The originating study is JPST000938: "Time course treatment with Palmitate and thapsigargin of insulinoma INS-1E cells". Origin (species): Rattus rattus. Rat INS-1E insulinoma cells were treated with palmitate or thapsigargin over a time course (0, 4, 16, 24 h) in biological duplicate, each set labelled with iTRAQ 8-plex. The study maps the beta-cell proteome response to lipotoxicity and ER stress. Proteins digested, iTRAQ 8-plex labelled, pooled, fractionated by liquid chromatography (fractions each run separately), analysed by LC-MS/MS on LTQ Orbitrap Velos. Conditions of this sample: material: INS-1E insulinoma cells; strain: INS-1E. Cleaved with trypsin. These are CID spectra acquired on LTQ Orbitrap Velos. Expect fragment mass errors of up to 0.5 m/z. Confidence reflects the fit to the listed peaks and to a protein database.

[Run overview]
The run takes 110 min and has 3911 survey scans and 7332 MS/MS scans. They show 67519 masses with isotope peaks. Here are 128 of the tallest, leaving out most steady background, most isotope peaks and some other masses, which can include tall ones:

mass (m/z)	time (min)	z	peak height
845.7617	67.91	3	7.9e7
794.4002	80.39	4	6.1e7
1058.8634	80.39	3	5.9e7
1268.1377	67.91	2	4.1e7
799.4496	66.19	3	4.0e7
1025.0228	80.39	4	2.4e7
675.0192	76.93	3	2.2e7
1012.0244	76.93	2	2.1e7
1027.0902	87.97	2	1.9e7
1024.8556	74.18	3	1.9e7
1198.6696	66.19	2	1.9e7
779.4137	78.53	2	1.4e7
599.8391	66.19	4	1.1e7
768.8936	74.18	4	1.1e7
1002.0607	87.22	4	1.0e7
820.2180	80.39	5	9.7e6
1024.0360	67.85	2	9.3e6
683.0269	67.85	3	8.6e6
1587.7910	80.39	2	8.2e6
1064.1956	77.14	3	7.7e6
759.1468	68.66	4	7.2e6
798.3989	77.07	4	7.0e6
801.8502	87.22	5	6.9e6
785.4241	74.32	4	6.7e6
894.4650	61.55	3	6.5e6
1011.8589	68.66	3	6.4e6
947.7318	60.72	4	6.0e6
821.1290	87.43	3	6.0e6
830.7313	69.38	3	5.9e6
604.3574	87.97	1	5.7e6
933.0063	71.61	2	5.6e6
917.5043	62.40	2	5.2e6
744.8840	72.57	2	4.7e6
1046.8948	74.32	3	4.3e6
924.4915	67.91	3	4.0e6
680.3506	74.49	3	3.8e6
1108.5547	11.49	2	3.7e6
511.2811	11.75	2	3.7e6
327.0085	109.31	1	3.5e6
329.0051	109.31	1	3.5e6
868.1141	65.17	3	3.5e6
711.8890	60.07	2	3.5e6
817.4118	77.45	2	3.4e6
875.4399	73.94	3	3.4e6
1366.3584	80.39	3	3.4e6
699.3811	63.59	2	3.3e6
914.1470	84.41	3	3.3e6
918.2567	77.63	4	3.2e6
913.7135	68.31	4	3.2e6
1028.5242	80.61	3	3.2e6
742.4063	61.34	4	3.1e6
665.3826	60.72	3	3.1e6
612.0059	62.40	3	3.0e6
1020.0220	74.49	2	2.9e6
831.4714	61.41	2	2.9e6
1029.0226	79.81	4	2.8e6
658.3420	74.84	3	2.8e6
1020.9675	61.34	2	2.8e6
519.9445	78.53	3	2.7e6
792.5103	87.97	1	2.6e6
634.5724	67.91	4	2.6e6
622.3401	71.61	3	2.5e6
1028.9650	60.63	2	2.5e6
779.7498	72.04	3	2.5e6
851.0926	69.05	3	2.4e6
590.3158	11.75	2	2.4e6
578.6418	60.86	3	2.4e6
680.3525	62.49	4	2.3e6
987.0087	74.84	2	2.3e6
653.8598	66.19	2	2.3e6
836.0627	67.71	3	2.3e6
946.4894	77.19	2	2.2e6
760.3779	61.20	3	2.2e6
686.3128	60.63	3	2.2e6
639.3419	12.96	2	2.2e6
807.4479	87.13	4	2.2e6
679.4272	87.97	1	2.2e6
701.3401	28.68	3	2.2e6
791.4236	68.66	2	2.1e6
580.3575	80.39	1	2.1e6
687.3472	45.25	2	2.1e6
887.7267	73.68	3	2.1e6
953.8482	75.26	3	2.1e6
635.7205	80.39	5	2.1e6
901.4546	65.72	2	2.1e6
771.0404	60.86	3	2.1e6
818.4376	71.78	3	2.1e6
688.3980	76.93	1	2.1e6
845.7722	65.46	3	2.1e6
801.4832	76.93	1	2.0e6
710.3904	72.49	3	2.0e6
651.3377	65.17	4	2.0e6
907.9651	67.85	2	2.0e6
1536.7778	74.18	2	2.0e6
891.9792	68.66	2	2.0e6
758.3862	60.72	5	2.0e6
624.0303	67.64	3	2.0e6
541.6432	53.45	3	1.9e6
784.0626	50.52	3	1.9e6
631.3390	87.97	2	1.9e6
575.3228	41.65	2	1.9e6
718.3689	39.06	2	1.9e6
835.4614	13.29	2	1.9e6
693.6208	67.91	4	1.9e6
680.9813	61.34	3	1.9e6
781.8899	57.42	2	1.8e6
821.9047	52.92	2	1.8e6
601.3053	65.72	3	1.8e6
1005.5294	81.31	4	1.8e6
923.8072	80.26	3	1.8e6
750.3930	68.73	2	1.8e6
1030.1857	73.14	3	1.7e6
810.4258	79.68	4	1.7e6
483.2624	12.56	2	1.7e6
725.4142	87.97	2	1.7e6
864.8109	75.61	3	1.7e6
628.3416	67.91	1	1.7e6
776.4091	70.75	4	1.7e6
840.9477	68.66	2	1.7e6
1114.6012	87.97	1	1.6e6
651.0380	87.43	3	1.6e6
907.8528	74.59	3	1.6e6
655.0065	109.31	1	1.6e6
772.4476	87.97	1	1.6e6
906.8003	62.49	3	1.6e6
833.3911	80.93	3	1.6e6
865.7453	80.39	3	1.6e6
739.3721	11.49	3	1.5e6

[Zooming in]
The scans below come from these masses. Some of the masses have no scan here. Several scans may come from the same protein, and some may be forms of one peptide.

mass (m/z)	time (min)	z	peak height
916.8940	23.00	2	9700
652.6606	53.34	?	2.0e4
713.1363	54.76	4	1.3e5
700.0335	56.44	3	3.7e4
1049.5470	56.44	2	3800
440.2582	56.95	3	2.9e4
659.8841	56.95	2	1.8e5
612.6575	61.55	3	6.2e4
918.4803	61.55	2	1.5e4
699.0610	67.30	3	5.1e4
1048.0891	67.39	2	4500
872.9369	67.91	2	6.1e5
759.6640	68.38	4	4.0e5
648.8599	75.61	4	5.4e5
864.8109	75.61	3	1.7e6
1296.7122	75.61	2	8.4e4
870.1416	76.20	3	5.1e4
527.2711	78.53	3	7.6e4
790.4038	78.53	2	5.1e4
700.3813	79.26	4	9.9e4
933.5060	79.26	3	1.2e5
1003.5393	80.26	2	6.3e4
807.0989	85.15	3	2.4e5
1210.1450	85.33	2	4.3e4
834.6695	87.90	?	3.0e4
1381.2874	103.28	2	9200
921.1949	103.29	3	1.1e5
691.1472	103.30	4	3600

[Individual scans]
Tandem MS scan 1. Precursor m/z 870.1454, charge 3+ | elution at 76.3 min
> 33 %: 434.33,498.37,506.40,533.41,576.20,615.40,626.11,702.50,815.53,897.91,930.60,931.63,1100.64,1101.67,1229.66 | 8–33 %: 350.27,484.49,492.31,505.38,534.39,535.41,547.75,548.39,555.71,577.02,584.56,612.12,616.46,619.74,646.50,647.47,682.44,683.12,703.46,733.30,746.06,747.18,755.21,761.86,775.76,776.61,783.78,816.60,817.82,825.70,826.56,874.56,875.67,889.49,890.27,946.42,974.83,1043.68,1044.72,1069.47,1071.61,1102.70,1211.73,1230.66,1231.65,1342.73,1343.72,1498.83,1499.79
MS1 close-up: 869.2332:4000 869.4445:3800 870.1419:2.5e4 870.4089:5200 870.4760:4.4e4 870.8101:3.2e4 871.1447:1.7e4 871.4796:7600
Peak identities:
m/z 434.33: b1
m/z 505.38: a2
m/z 506.40: b6++
m/z 533.41: b2
m/z 534.39: b2 M+1
m/z 584.56: b8++
m/z 615.40: y5
m/z 616.46: y5 M+1
m/z 646.50: b3
m/z 647.47: b3 M+1
m/z 702.50: y6
m/z 703.46: y6 M+1
m/z 746.06: b11-H2O++
m/z 755.21: b11++
m/z 783.78: b12++
m/z 815.53: y7
m/z 816.60: y7 M+1
m/z 874.56: b5
m/z 875.67: b5 M+1
m/z 897.91: b14++
m/z 930.60: y8
m/z 931.63: y8 M+1
m/z 1043.68: y9
m/z 1044.72: y9 M+1
m/z 1100.64: y10
m/z 1101.67: y10 M+1
m/z 1211.73: y11-H2O
m/z 1229.66: y11
m/z 1230.66: y11 M+1
m/z 1342.73: y12
m/z 1343.72: y12 M+1
m/z 1498.83: y14
m/z 1499.79: y14 M+1
Match: (itraq8)-EVLP(ox)DHVGVLEGIDLSPEITR
Posterior probability: 0.65
Not ruled out: (itraq8)-EVLPDH(ox)VGVLEGIDLSPEITR (0.05); another sequence or form (0.30)
The peaks do not settle the modification site.
Source protein: RCG25289 (Epm2aip1, A6I3J2, Rattus norvegicus), if the peptide is right

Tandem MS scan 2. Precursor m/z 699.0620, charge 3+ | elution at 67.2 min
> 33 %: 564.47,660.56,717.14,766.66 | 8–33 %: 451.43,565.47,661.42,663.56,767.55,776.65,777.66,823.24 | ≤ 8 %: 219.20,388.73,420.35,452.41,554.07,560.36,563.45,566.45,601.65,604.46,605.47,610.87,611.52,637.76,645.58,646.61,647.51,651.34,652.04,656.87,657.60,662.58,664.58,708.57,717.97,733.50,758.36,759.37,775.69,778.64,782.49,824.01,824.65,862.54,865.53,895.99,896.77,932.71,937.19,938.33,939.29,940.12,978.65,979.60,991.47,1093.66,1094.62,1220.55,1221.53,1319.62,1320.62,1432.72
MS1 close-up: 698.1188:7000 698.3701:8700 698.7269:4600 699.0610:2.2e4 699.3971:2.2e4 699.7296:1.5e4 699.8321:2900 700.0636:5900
Peak identities:
m/z 420.35: b1
m/z 451.43: y1
m/z 452.41: y1 M+1
m/z 564.47: y2
m/z 565.47: y2 M+1
m/z 604.46: b3
m/z 605.47: b3 M+1
m/z 610.87: b8++
m/z 646.61: y3-NH3
m/z 647.51: y3-NH3 M+1
m/z 651.34: b9-H2O++
m/z 660.56: b9++
m/z 663.56: y3
m/z 664.58: y3 M+1
m/z 717.14: b10++
m/z 733.50: b4
m/z 766.66: b11++
m/z 776.65: y4
m/z 777.66: y4 M+1
m/z 823.24: b12++
m/z 862.54: b5
m/z 1220.55: b8
m/z 1221.53: b8 M+1
m/z 1319.62: b9
m/z 1320.62: b9 M+1
Match: (itraq8)-DALEEEDNVLVLK(itraq8)
Posterior probability: 0.99
Not ruled out: none
Source protein: Protein disulfide-isomerase (P4hb, P04785, Rattus norvegicus)

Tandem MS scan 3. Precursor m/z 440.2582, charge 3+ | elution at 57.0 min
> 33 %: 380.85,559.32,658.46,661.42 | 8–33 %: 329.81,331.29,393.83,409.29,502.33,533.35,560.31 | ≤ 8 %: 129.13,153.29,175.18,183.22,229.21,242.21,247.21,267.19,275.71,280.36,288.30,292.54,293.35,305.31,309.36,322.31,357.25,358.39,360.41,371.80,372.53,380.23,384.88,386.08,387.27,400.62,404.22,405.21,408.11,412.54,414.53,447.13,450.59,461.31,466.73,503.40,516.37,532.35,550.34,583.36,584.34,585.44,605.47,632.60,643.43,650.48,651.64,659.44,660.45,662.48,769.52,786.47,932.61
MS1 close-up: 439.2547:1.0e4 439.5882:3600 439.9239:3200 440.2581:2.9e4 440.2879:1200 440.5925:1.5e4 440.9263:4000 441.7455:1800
Peak identities:
m/z 175.18: y1
m/z 288.30: y2
m/z 329.81: y6++
m/z 331.29: b3++
m/z 380.85: b4++
m/z 384.88: y7-H2O++
m/z 387.27: y3
m/z 393.83: y7++
m/z 409.29: b5++
m/z 450.59: y8++
m/z 502.33: y4
m/z 503.40: y4 M+1
m/z 533.35: b2
m/z 559.32: y5
m/z 560.31: y5 M+1
m/z 658.46: y6
m/z 659.44: y6 M+1
m/z 661.42: b3
m/z 662.48: b3 M+1
Match: (itraq8)-DIQVGDVIR
Posterior probability: 0.99
Not ruled out: none
Source protein: Phospholipid-transporting ATPase IC (Atp8b1, D4AA47, Rattus norvegicus)

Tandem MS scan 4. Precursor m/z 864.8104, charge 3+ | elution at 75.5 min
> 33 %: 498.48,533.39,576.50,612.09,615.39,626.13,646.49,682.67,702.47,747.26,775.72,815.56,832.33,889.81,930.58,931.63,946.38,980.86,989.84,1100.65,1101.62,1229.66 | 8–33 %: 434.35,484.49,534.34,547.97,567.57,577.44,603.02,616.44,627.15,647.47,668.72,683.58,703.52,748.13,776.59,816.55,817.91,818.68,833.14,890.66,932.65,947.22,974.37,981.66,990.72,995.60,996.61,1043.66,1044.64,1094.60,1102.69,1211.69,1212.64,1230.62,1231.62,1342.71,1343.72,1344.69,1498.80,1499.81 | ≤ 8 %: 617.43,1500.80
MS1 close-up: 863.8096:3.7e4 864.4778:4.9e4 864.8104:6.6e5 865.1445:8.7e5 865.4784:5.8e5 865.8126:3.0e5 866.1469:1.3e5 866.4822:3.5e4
Peak identities:
m/z 434.35: b1
m/z 498.48: b6++
m/z 533.39: b2
m/z 534.34: b2 M+1
m/z 547.97: b7++
m/z 576.50: b8++
m/z 615.39: y5
m/z 616.44: y5 M+1
m/z 626.13: b9++
m/z 646.49: b3
m/z 647.47: b3 M+1
m/z 682.67: b10++
m/z 702.47: y6
m/z 703.52: y6 M+1
m/z 747.26: b11++
m/z 775.72: b12++
m/z 815.56: y7
m/z 816.55: y7 M+1
m/z 832.33: b13++
m/z 889.81: b14++
m/z 930.58: y8
m/z 931.63: y8 M+1
m/z 946.38: b15++
m/z 974.37: y18++
m/z 980.86: b16-H2O++
m/z 989.84: b16++
m/z 995.60: b6
m/z 996.61: b6 M+1
m/z 1043.66: y9
m/z 1044.64: y9 M+1
m/z 1094.60: b7
m/z 1100.65: y10
m/z 1101.62: y10 M+1
m/z 1211.69: y11-H2O
m/z 1212.64: y11-H2O M+1
m/z 1229.66: y11
m/z 1230.62: y11 M+1
m/z 1342.71: y12
m/z 1343.72: y12 M+1
m/z 1498.80: y14
m/z 1499.81: y14 M+1
Match: (itraq8)-EVLPDHVGVLEGIDLSPEITR
Posterior probability: 0.99
Not ruled out: none
Source protein: RCG25289 (Epm2aip1, A6I3J2, Rattus norvegicus)

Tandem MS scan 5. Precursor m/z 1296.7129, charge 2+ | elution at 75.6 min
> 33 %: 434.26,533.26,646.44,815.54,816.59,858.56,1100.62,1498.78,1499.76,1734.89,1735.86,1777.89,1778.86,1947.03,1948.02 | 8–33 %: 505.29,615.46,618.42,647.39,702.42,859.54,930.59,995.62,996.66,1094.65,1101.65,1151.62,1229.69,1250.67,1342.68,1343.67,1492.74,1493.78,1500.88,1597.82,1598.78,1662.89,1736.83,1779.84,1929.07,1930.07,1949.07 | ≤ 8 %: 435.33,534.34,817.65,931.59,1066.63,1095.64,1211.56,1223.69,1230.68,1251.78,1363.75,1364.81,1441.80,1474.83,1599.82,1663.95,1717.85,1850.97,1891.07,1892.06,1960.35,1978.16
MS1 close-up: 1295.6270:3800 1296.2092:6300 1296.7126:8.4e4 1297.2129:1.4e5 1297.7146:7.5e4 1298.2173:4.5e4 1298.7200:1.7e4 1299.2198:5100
The same neutral mass as scan 4, at another charge and at about the same time. Shared peaks include scan 4's b7, y6, y7, y8, y10, y11, y12 and y14.
Peak identities:
m/z 434.26: b1
m/z 435.33: b1 M+1
m/z 505.29: a2
m/z 533.26: b2
m/z 534.34: b2 M+1
m/z 615.46: y5 or y11++
m/z 618.42: a3
m/z 646.44: b3
m/z 647.39: b3 M+1
m/z 702.42: y6
m/z 815.54: y7
m/z 816.59: y7 M+1
m/z 858.56: b5
m/z 859.54: b5 M+1
m/z 930.59: y8
m/z 931.59: y8 M+1
m/z 995.62: b6
m/z 996.66: b6 M+1
m/z 1066.63: a7
m/z 1094.65: b7
m/z 1095.64: b7 M+1
m/z 1100.62: y10
m/z 1101.65: y10 M+1
m/z 1151.62: b8
m/z 1211.56: y11-H2O
m/z 1229.69: y11
m/z 1230.68: y11 M+1
m/z 1250.67: b9
m/z 1251.78: b9 M+1
m/z 1342.68: y12
m/z 1343.67: y12 M+1
m/z 1363.75: b10
m/z 1364.81: b10 M+1
m/z 1441.80: y13
m/z 1474.83: b11-H2O
m/z 1492.74: b11
m/z 1493.78: b11 M+1
m/z 1498.78: y14
m/z 1499.76: y14 M+1
m/z 1597.82: y15
m/z 1598.78: y15 M+1
m/z 1662.89: b13
m/z 1663.95: b13 M+1
m/z 1717.85: y16-NH3
m/z 1734.89: y16
m/z 1735.86: y16 M+1
m/z 1777.89: b14
m/z 1778.86: b14 M+1
m/z 1891.07: b15
m/z 1892.06: b15 M+1
m/z 1929.07: y18-H2O
m/z 1930.07: y18-H2O M+1
m/z 1947.03: y18
m/z 1948.02: y18 M+1
m/z 1978.16: b16
Match: (itraq8)-EVLPDHVGVLEGIDLSPEITR
Posterior probability: 0.99
Not ruled out: none
Source protein: RCG25289 (Epm2aip1, A6I3J2, Rattus norvegicus)

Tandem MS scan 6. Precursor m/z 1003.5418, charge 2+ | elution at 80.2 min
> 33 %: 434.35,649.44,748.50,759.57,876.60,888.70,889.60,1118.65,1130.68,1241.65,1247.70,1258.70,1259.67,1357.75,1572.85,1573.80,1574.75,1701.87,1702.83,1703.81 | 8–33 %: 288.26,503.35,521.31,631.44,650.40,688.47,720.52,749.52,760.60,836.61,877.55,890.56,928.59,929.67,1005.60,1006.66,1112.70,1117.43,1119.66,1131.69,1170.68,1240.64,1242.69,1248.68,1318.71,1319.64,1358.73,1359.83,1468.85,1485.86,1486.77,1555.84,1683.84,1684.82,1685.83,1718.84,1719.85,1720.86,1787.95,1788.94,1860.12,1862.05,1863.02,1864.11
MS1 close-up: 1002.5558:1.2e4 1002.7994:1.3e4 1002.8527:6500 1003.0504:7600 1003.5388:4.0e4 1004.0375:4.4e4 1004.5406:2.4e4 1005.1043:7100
Peak identities:
m/z 288.26: y2
m/z 434.35: b1
m/z 503.35: b2-H2O
m/z 521.31: b2
m/z 631.44: b3-H2O
m/z 649.44: b3
m/z 650.40: b3 M+1
m/z 688.47: y6
m/z 720.52: a4
m/z 748.50: b4
m/z 749.52: b4 M+1
m/z 759.57: y7
m/z 760.60: y7 M+1
m/z 876.60: b5
m/z 877.55: b5 M+1
m/z 888.70: y8
m/z 889.60: y8 M+1
m/z 1005.60: b6
m/z 1006.66: b6 M+1
m/z 1112.70: y10-H2O
m/z 1118.65: b7
m/z 1119.66: b7 M+1
m/z 1130.68: y10
m/z 1131.69: y10 M+1
m/z 1240.64: y11-H2O
m/z 1247.70: b8
m/z 1248.68: b8 M+1
m/z 1258.70: y11
m/z 1259.67: y11 M+1
m/z 1318.71: b9
m/z 1319.64: b9 M+1
m/z 1357.75: y12
m/z 1358.73: y12 M+1
m/z 1468.85: y13-NH3
m/z 1485.86: y13
m/z 1486.77: y13 M+1
m/z 1555.84: y14-NH3
m/z 1572.85: y14
m/z 1573.80: y14 M+1
m/z 1718.84: b13
m/z 1719.85: b13 M+1
Match: (itraq8)-ESQVQELEASLAELR
Posterior probability: 0.99
Not ruled out: none
Source protein: Golgin subfamily A member 2 (Golga2, Q62839, Rattus norvegicus)

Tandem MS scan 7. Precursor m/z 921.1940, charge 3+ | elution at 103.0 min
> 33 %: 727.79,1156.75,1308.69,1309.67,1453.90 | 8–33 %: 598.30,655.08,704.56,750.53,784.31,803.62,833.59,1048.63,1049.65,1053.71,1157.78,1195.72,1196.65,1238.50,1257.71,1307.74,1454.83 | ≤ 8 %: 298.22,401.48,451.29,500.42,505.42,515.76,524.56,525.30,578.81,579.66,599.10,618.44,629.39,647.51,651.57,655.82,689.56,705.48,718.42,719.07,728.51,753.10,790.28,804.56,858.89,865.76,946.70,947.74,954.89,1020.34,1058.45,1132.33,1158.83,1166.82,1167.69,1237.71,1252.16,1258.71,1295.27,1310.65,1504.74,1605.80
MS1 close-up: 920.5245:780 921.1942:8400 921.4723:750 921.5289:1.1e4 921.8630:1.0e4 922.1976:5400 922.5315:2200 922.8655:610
Peak identities:
m/z 401.48: y3
m/z 500.42: y4
m/z 505.42: b2
m/z 598.30: b8++
m/z 618.44: b3
m/z 647.51: y5
m/z 655.08: b9++
m/z 689.56: b4
m/z 704.56: y6
m/z 727.79: y13++
m/z 753.10: b11++
m/z 784.31: y14++
m/z 803.62: b12++
m/z 833.59: y7
m/z 946.70: y8
m/z 1048.63: b7
m/z 1049.65: b7 M+1
m/z 1156.75: y10
m/z 1157.78: y10 M+1
m/z 1195.72: b8
m/z 1196.65: b8 M+1
m/z 1237.71: b20++
m/z 1257.71: y11
m/z 1258.71: y11 M+1
m/z 1308.69: b9
m/z 1309.67: b9 M+1
m/z 1453.90: y13
m/z 1454.83: y13 M+1
m/z 1504.74: b11
m/z 1605.80: b12
Match: (itraq8)-AELATEEFLPVTPILEGFVILR
Posterior probability: 0.99
Not ruled out: none
Source protein: 26S proteasome non-ATPase regulatory subunit 2 (Psmd2, Q4FZT9, Rattus norvegicus)

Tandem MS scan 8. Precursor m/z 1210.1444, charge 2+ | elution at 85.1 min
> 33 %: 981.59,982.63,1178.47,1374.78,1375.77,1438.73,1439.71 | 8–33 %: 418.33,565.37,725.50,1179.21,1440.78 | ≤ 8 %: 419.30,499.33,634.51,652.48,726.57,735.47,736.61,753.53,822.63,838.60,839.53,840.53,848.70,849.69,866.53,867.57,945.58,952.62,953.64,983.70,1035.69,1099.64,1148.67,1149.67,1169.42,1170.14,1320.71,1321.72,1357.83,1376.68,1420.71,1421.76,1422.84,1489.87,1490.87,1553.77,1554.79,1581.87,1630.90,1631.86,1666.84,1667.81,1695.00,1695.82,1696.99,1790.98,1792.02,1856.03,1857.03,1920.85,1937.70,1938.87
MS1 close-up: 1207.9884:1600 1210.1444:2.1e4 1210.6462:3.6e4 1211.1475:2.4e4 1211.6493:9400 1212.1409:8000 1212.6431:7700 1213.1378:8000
Peak identities:
m/z 418.33: b1
m/z 419.30: b1 M+1
m/z 499.33: y4
m/z 565.37: b2
m/z 634.51: b3-H2O
m/z 652.48: b3
m/z 725.50: y6 or a4
m/z 735.47: b4-H2O
m/z 736.61: b4-H2O M+1
m/z 753.53: b4
m/z 838.60: a5
m/z 839.53: y7
m/z 840.53: y7 M+1
m/z 866.53: b5
m/z 867.57: b5 M+1
m/z 952.62: y8
m/z 981.59: b6
m/z 982.63: b6 M+1
m/z 1099.64: y9
m/z 1320.71: b9
m/z 1321.72: b9 M+1
m/z 1420.71: y12-H2O
m/z 1421.76: y12-NH3
m/z 1422.84: y12-NH3 M+1
m/z 1438.73: y12
m/z 1439.71: y12 M+1
m/z 1553.77: y13
m/z 1554.79: y13 M+1
m/z 1695.00: b12
m/z 1792.02: b13
Match: (itraq8)-LFSTLDPELM(ox)LNPENLPR
Posterior probability: 0.99
Not ruled out: none
Source protein: Golgin A3 (Golga3, D3ZLD5, Rattus norvegicus)

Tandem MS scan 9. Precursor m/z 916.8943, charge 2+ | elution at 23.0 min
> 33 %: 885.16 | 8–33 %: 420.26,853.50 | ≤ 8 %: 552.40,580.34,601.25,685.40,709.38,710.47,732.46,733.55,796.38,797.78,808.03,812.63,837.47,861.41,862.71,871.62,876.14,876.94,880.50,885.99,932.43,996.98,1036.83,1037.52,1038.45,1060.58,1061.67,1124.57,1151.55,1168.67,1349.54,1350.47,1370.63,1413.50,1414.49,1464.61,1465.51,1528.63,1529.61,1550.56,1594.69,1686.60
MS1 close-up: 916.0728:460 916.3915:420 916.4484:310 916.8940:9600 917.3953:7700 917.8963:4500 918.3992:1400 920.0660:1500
Peak identities:
m/z 420.26: b1
m/z 580.34: b2
m/z 709.38: b3
m/z 837.47: b4
m/z 1037.52: b6
m/z 1038.45: b6 M+1
m/z 1151.55: b7
m/z 1413.50: y11
m/z 1414.49: y11 M+1
Match: (itraq8)-DC(cam)EQAENW(diox)M(ox)AAR
Posterior probability: 0.40
Not ruled out: another sequence or form (0.60)
Source protein: Spectrin alpha chain, non-erythrocytic 1 (Sptan1, P16086, Rattus norvegicus), if the peptide is right

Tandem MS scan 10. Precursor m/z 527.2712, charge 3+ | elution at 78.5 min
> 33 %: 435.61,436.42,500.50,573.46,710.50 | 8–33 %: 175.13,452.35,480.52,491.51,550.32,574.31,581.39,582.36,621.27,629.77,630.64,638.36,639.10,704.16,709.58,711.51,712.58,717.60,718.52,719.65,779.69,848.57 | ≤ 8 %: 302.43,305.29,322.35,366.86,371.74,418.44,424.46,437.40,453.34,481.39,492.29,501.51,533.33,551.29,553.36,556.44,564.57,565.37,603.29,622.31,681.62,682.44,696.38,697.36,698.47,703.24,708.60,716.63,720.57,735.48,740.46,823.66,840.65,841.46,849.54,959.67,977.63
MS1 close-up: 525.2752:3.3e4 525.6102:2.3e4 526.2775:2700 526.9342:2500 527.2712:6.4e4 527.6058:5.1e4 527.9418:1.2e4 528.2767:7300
Peak identities:
m/z 175.13: y1
m/z 322.35: y2
m/z 452.35: b1
m/z 453.34: b1 M+1
m/z 480.52: b5++
m/z 491.51: y8-H2O++
m/z 500.50: y8++
m/z 533.33: y4-NH3
m/z 550.32: y4
m/z 551.29: y4 M+1
m/z 553.36: a2
m/z 573.46: b7++
m/z 581.39: b2
m/z 582.36: b2 M+1
m/z 629.77: b8++
m/z 735.48: y6
m/z 848.57: y7
m/z 849.54: y7 M+1
m/z 959.67: b5
Match: (itraq8)-FEELNADLFR and a sodium ion in place of a proton (+21.982 Da), position not fixed by the fragments
Posterior probability: 0.90
Not ruled out: none
Source protein: Heat shock cognate 71 kDa protein (Hspa8, P63018, Rattus norvegicus) (or a close relative)

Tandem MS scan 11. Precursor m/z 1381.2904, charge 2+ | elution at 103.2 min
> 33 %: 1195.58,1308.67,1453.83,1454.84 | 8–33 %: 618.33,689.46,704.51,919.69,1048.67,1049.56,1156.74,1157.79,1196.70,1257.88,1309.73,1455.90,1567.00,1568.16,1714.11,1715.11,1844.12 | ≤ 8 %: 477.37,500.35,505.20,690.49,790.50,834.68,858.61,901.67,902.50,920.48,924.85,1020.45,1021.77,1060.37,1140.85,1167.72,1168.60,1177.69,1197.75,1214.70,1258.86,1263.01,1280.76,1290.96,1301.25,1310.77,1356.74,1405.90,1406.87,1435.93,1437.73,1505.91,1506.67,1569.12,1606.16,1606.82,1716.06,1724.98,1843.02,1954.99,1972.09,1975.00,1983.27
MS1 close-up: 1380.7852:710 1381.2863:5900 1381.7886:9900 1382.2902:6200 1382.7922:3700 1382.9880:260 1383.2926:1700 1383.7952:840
The same neutral mass as scan 7, in a different charge state and at about the same time. Shared peaks include scan 7's b7, b8, b9, y4, y6, y10, y11 and y13.
Peak identities:
m/z 477.37: a2
m/z 500.35: y4
m/z 505.20: b2
m/z 618.33: b3
m/z 689.46: b4
m/z 690.49: b4 M+1
m/z 704.51: y6
m/z 790.50: b5
m/z 901.67: b6-H2O
m/z 902.50: b6-H2O M+1
m/z 919.69: b6
m/z 1020.45: a7
m/z 1048.67: b7
m/z 1049.56: b7 M+1
m/z 1156.74: y10
m/z 1167.72: a8
m/z 1177.69: b8-H2O
m/z 1195.58: b8
m/z 1196.70: b8 M+1
m/z 1257.88: y11
m/z 1258.86: y11 M+1
m/z 1280.76: a9
m/z 1308.67: b9
m/z 1309.73: b9 M+1
m/z 1356.74: y12
m/z 1405.90: b10
m/z 1406.87: b10 M+1
m/z 1435.93: y13-H2O
m/z 1453.83: y13
m/z 1454.84: y13 M+1
m/z 1567.00: y14
m/z 1568.16: y14 M+1
m/z 1714.11: y15
m/z 1843.02: y16
m/z 1954.99: y17-NH3
m/z 1972.09: y17
Match: (itraq8)-AELATEEFLPVTPILEGFVILR
Posterior probability: 0.99
Not ruled out: none
Source protein: 26S proteasome non-ATPase regulatory subunit 2 (Psmd2, Q4FZT9, Rattus norvegicus)

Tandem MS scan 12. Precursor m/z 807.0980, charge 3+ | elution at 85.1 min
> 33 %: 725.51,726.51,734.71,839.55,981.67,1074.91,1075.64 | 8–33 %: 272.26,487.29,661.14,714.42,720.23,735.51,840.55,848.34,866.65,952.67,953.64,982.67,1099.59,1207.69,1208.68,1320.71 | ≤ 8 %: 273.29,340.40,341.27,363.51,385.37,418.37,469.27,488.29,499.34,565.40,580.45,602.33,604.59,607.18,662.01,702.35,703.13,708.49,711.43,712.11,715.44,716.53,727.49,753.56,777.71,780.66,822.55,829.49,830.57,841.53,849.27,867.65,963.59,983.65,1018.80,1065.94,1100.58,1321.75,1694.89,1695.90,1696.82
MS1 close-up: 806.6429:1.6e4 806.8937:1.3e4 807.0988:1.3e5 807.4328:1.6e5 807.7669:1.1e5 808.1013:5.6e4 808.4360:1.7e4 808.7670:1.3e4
Same neutral mass as scan 8, at another charge and at about the same time. Shared peaks include scan 8's b5, b6, b9, b12, y4, y7, y8 and y9.
Peak identities:
m/z 272.26: y2
m/z 363.51: y6++
m/z 385.37: y3
m/z 418.37: b1
m/z 499.34: y4
m/z 565.40: b2
m/z 607.18: y10++
m/z 661.14: b9++
m/z 708.49: y6-NH3
m/z 720.23: y12++
m/z 725.51: y6
m/z 726.51: y6 M+1
m/z 734.71: b10++
m/z 753.56: b4
m/z 777.71: y13++
m/z 822.55: y7-NH3
m/z 839.55: y7
m/z 840.55: y7 M+1
m/z 848.34: b12++
m/z 866.65: b5
m/z 867.65: b5 M+1
m/z 952.67: y8
m/z 953.64: y8 M+1
m/z 963.59: b6-H2O
m/z 981.67: b6
m/z 982.67: b6 M+1
m/z 1074.91: b16++
m/z 1099.59: y9
m/z 1100.58: y9 M+1
m/z 1207.69: b8
m/z 1208.68: b8 M+1
m/z 1320.71: b9
m/z 1321.75: b9 M+1
m/z 1694.89: b12
Match: (itraq8)-LFSTLDPELM(ox)LNPENLPR
Posterior probability: 0.99
Not ruled out: none
Source protein: Golgin A3 (Golga3, D3ZLD5, Rattus norvegicus)

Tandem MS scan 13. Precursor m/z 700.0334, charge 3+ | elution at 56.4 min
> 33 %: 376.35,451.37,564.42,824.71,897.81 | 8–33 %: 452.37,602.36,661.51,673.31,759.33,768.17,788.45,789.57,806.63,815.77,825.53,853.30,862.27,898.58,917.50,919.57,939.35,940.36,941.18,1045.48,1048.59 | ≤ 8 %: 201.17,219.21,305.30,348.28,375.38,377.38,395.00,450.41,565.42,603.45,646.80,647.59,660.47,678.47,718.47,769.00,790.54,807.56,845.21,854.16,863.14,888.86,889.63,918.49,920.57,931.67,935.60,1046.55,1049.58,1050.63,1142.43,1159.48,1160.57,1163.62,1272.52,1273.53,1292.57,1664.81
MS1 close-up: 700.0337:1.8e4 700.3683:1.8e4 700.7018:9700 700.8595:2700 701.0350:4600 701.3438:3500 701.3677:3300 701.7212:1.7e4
Peak identities:
m/z 348.28: a1
m/z 376.35: b1
m/z 377.38: b1 M+1
m/z 451.37: y1
m/z 452.37: y1 M+1
m/z 564.42: y2
m/z 565.42: y2 M+1
m/z 602.36: b3
m/z 603.45: b3 M+1
m/z 646.80: b8++
m/z 660.47: y3-H2O
m/z 661.51: y3-NH3
m/z 678.47: y3
m/z 759.33: b10-H2O++ or b10-NH3++
m/z 768.17: b10++
m/z 788.45: y4-H2O
m/z 789.57: y4-NH3
m/z 790.54: y4-NH3 M+1
m/z 806.63: y4
m/z 807.56: y4 M+1
m/z 824.71: b11++
m/z 853.30: y11-H2O++ or y11-NH3++
m/z 862.27: y11++
m/z 917.50: y5-H2O
m/z 918.49: y5-H2O M+1
m/z 919.57: b5
m/z 920.57: b5 M+1
m/z 935.60: y5
m/z 1048.59: b6
m/z 1049.58: b6 M+1
m/z 1050.63: y6
m/z 1163.62: b7
m/z 1292.57: b8
Match: (itraq8)-APEVW(diox)EDEQNLK(itraq8)
Posterior probability: 0.85
Not ruled out: another sequence or form (0.15)
Source protein: Receptor-type tyrosine-protein phosphatase N2 (Ptprn2, Q63475, Rattus norvegicus)

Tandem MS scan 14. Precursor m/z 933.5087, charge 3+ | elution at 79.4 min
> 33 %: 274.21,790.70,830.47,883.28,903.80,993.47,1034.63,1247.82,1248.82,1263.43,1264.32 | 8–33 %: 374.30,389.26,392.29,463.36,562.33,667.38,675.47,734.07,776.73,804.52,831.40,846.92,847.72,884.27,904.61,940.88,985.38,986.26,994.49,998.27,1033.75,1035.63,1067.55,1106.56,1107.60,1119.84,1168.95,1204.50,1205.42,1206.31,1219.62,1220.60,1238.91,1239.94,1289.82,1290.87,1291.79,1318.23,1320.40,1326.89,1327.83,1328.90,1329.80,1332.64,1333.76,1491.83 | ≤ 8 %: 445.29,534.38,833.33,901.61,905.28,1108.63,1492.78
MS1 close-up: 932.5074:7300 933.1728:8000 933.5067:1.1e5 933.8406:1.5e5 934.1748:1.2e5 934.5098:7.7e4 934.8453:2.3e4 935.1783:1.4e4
Peak identities:
m/z 274.21: y2
m/z 389.26: y3
m/z 392.29: b1
m/z 445.29: b2-H2O
m/z 463.36: b2
m/z 534.38: a3
m/z 562.33: b3
m/z 667.38: y5
m/z 675.47: b4
m/z 734.07: b8++
m/z 790.70: b9++
m/z 804.52: b5
m/z 830.47: y6
m/z 831.40: y6 M+1
m/z 846.92: b10++
m/z 883.28: y11++
m/z 901.61: b6-H2O
m/z 903.80: b11++
m/z 940.88: y12++
m/z 985.38: b12++
m/z 993.47: y7
m/z 994.49: y7 M+1
m/z 998.27: y13++
m/z 1034.63: b7
m/z 1035.63: b7 M+1
m/z 1106.56: y8
m/z 1107.60: y8 M+1
m/z 1168.95: y16++
m/z 1204.50: y17++
m/z 1219.62: y9
m/z 1220.60: y9 M+1
m/z 1263.43: b16++
m/z 1332.64: y10
m/z 1333.76: y10 M+1
Match: (itraq8)-SAVLEDDK(itraq8)LLLYYYDDVR
Posterior probability: 0.99
Not ruled out: none
Source protein: Long-chain-fatty-acid--CoA ligase 1 (Acsl1, P18163, Rattus norvegicus)

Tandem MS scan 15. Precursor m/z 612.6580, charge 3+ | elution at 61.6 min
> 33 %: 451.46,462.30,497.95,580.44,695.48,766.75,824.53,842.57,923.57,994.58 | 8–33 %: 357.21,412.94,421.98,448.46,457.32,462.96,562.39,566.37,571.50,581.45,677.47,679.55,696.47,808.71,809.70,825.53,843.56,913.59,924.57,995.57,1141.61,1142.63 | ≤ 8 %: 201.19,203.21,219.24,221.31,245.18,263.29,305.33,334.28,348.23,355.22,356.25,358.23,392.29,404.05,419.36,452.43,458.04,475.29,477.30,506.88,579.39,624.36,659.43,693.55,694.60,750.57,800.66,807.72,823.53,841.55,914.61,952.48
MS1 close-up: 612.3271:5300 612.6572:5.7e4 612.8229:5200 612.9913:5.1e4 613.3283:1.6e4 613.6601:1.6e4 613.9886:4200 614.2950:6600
Peak identities:
m/z 412.94: b4++ or y4-H2O++
m/z 419.36: b1
m/z 421.98: y4++
m/z 448.46: y5-H2O++
m/z 451.46: y1
m/z 452.43: y1 M+1
m/z 457.32: y5++
m/z 462.30: b5++
m/z 497.95: b6++
m/z 506.88: y6++
m/z 566.37: b2
m/z 571.50: y7++ or b7++
m/z 580.44: y2
m/z 581.45: y2 M+1
m/z 677.47: b3-H2O or y3-H2O
m/z 693.55: b9++
m/z 695.48: y3 or b3
m/z 824.53: b4
m/z 842.57: y4
m/z 843.56: y4 M+1
m/z 913.59: y5
m/z 914.61: y5 M+1
m/z 923.57: b5
m/z 924.57: b5 M+1
m/z 994.58: b6
m/z 995.57: b6 M+1
m/z 1141.61: y7 or b7
Match: (itraq8)-NFEEVAFDEK(itraq8)
Posterior probability: 0.99
Not ruled out: none
Source protein: Protein disulfide-isomerase (P4hb, P04785, Rattus norvegicus)

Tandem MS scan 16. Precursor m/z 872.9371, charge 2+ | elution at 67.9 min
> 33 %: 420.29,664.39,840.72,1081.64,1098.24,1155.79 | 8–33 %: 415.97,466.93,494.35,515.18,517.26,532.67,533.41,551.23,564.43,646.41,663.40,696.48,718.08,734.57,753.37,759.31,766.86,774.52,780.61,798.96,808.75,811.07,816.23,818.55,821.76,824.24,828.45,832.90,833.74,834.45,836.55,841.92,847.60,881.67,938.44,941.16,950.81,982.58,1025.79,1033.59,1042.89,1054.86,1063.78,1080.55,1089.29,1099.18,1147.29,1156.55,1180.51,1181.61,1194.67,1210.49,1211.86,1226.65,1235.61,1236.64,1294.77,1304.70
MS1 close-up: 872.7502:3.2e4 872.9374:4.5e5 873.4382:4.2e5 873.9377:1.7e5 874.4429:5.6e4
Peak identities: none made
Match: unassigned

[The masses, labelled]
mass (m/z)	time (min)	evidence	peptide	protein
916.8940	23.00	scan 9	(itraq8)-DC(cam)EQAENW(diox)M(ox)AAR (only a guess)	Sptan1, if the peptide is right
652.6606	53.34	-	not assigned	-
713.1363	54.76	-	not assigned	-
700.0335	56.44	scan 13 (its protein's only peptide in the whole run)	(itraq8)-APEVW(diox)EDEQNLK(itraq8)	Ptprn2 (rests on one peptide)
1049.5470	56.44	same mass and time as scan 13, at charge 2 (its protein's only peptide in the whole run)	(itraq8)-APEVW(diox)EDEQNLK(itraq8)	Ptprn2 (rests on one peptide)
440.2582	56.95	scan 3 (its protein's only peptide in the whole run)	(itraq8)-DIQVGDVIR	Atp8b1 (rests on one peptide)
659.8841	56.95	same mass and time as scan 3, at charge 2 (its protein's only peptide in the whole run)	(itraq8)-DIQVGDVIR	Atp8b1 (rests on one peptide)
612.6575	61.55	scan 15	(itraq8)-NFEEVAFDEK(itraq8)	P4hb
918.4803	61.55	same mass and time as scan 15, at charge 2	(itraq8)-NFEEVAFDEK(itraq8)	P4hb
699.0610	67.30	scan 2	(itraq8)-DALEEEDNVLVLK(itraq8)	P4hb
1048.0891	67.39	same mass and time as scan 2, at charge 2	(itraq8)-DALEEEDNVLVLK(itraq8)	P4hb
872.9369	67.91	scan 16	not assigned	-
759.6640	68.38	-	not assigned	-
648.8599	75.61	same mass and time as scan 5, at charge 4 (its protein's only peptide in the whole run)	(itraq8)-EVLPDHVGVLEGIDLSPEITR	Epm2aip1 (rests on one peptide)
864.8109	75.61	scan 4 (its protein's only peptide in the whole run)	(itraq8)-EVLPDHVGVLEGIDLSPEITR	Epm2aip1 (rests on one peptide)
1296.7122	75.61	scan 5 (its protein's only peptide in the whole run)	(itraq8)-EVLPDHVGVLEGIDLSPEITR	Epm2aip1 (rests on one peptide)
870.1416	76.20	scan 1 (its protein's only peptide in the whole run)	(itraq8)-EVLP(ox)DHVGVLEGIDLSPEITR (uncertain)	Epm2aip1, if the peptide is right (rests on one peptide)
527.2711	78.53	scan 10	(itraq8)-FEELNADLFR plus a sodium ion in place of a proton (+21.982 Da), site not determined	Hspa8 (or a close relative)
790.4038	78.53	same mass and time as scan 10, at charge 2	(itraq8)-FEELNADLFR + a sodium ion in place of a proton (+21.982 Da) (site open)	Hspa8 (or a close relative)
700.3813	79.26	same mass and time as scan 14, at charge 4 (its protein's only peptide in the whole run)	(itraq8)-SAVLEDDK(itraq8)LLLYYYDDVR	Acsl1 (rests on one peptide)
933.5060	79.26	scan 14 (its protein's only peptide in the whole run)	(itraq8)-SAVLEDDK(itraq8)LLLYYYDDVR	Acsl1 (rests on one peptide)
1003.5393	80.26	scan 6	(itraq8)-ESQVQELEASLAELR	Golga2
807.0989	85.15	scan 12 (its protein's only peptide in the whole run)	(itraq8)-LFSTLDPELM(ox)LNPENLPR	Golga3 (rests on one peptide)
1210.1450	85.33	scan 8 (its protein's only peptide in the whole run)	(itraq8)-LFSTLDPELM(ox)LNPENLPR	Golga3 (rests on one peptide)
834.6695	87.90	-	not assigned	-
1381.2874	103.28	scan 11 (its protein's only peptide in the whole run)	(itraq8)-AELATEEFLPVTPILEGFVILR	Psmd2 (rests on one peptide)
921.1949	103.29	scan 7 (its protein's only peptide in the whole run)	(itraq8)-AELATEEFLPVTPILEGFVILR	Psmd2 (rests on one peptide)
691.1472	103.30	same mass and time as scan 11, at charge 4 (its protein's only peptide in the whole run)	(itraq8)-AELATEEFLPVTPILEGFVILR	Psmd2 (rests on one peptide)

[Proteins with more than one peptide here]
- Scans 2 and 15: 2 peptides of Protein disulfide-isomerase (P4hb, P04785, Rattus norvegicus). These scans cover residues 20-32 and 378-387 of its 509 residues.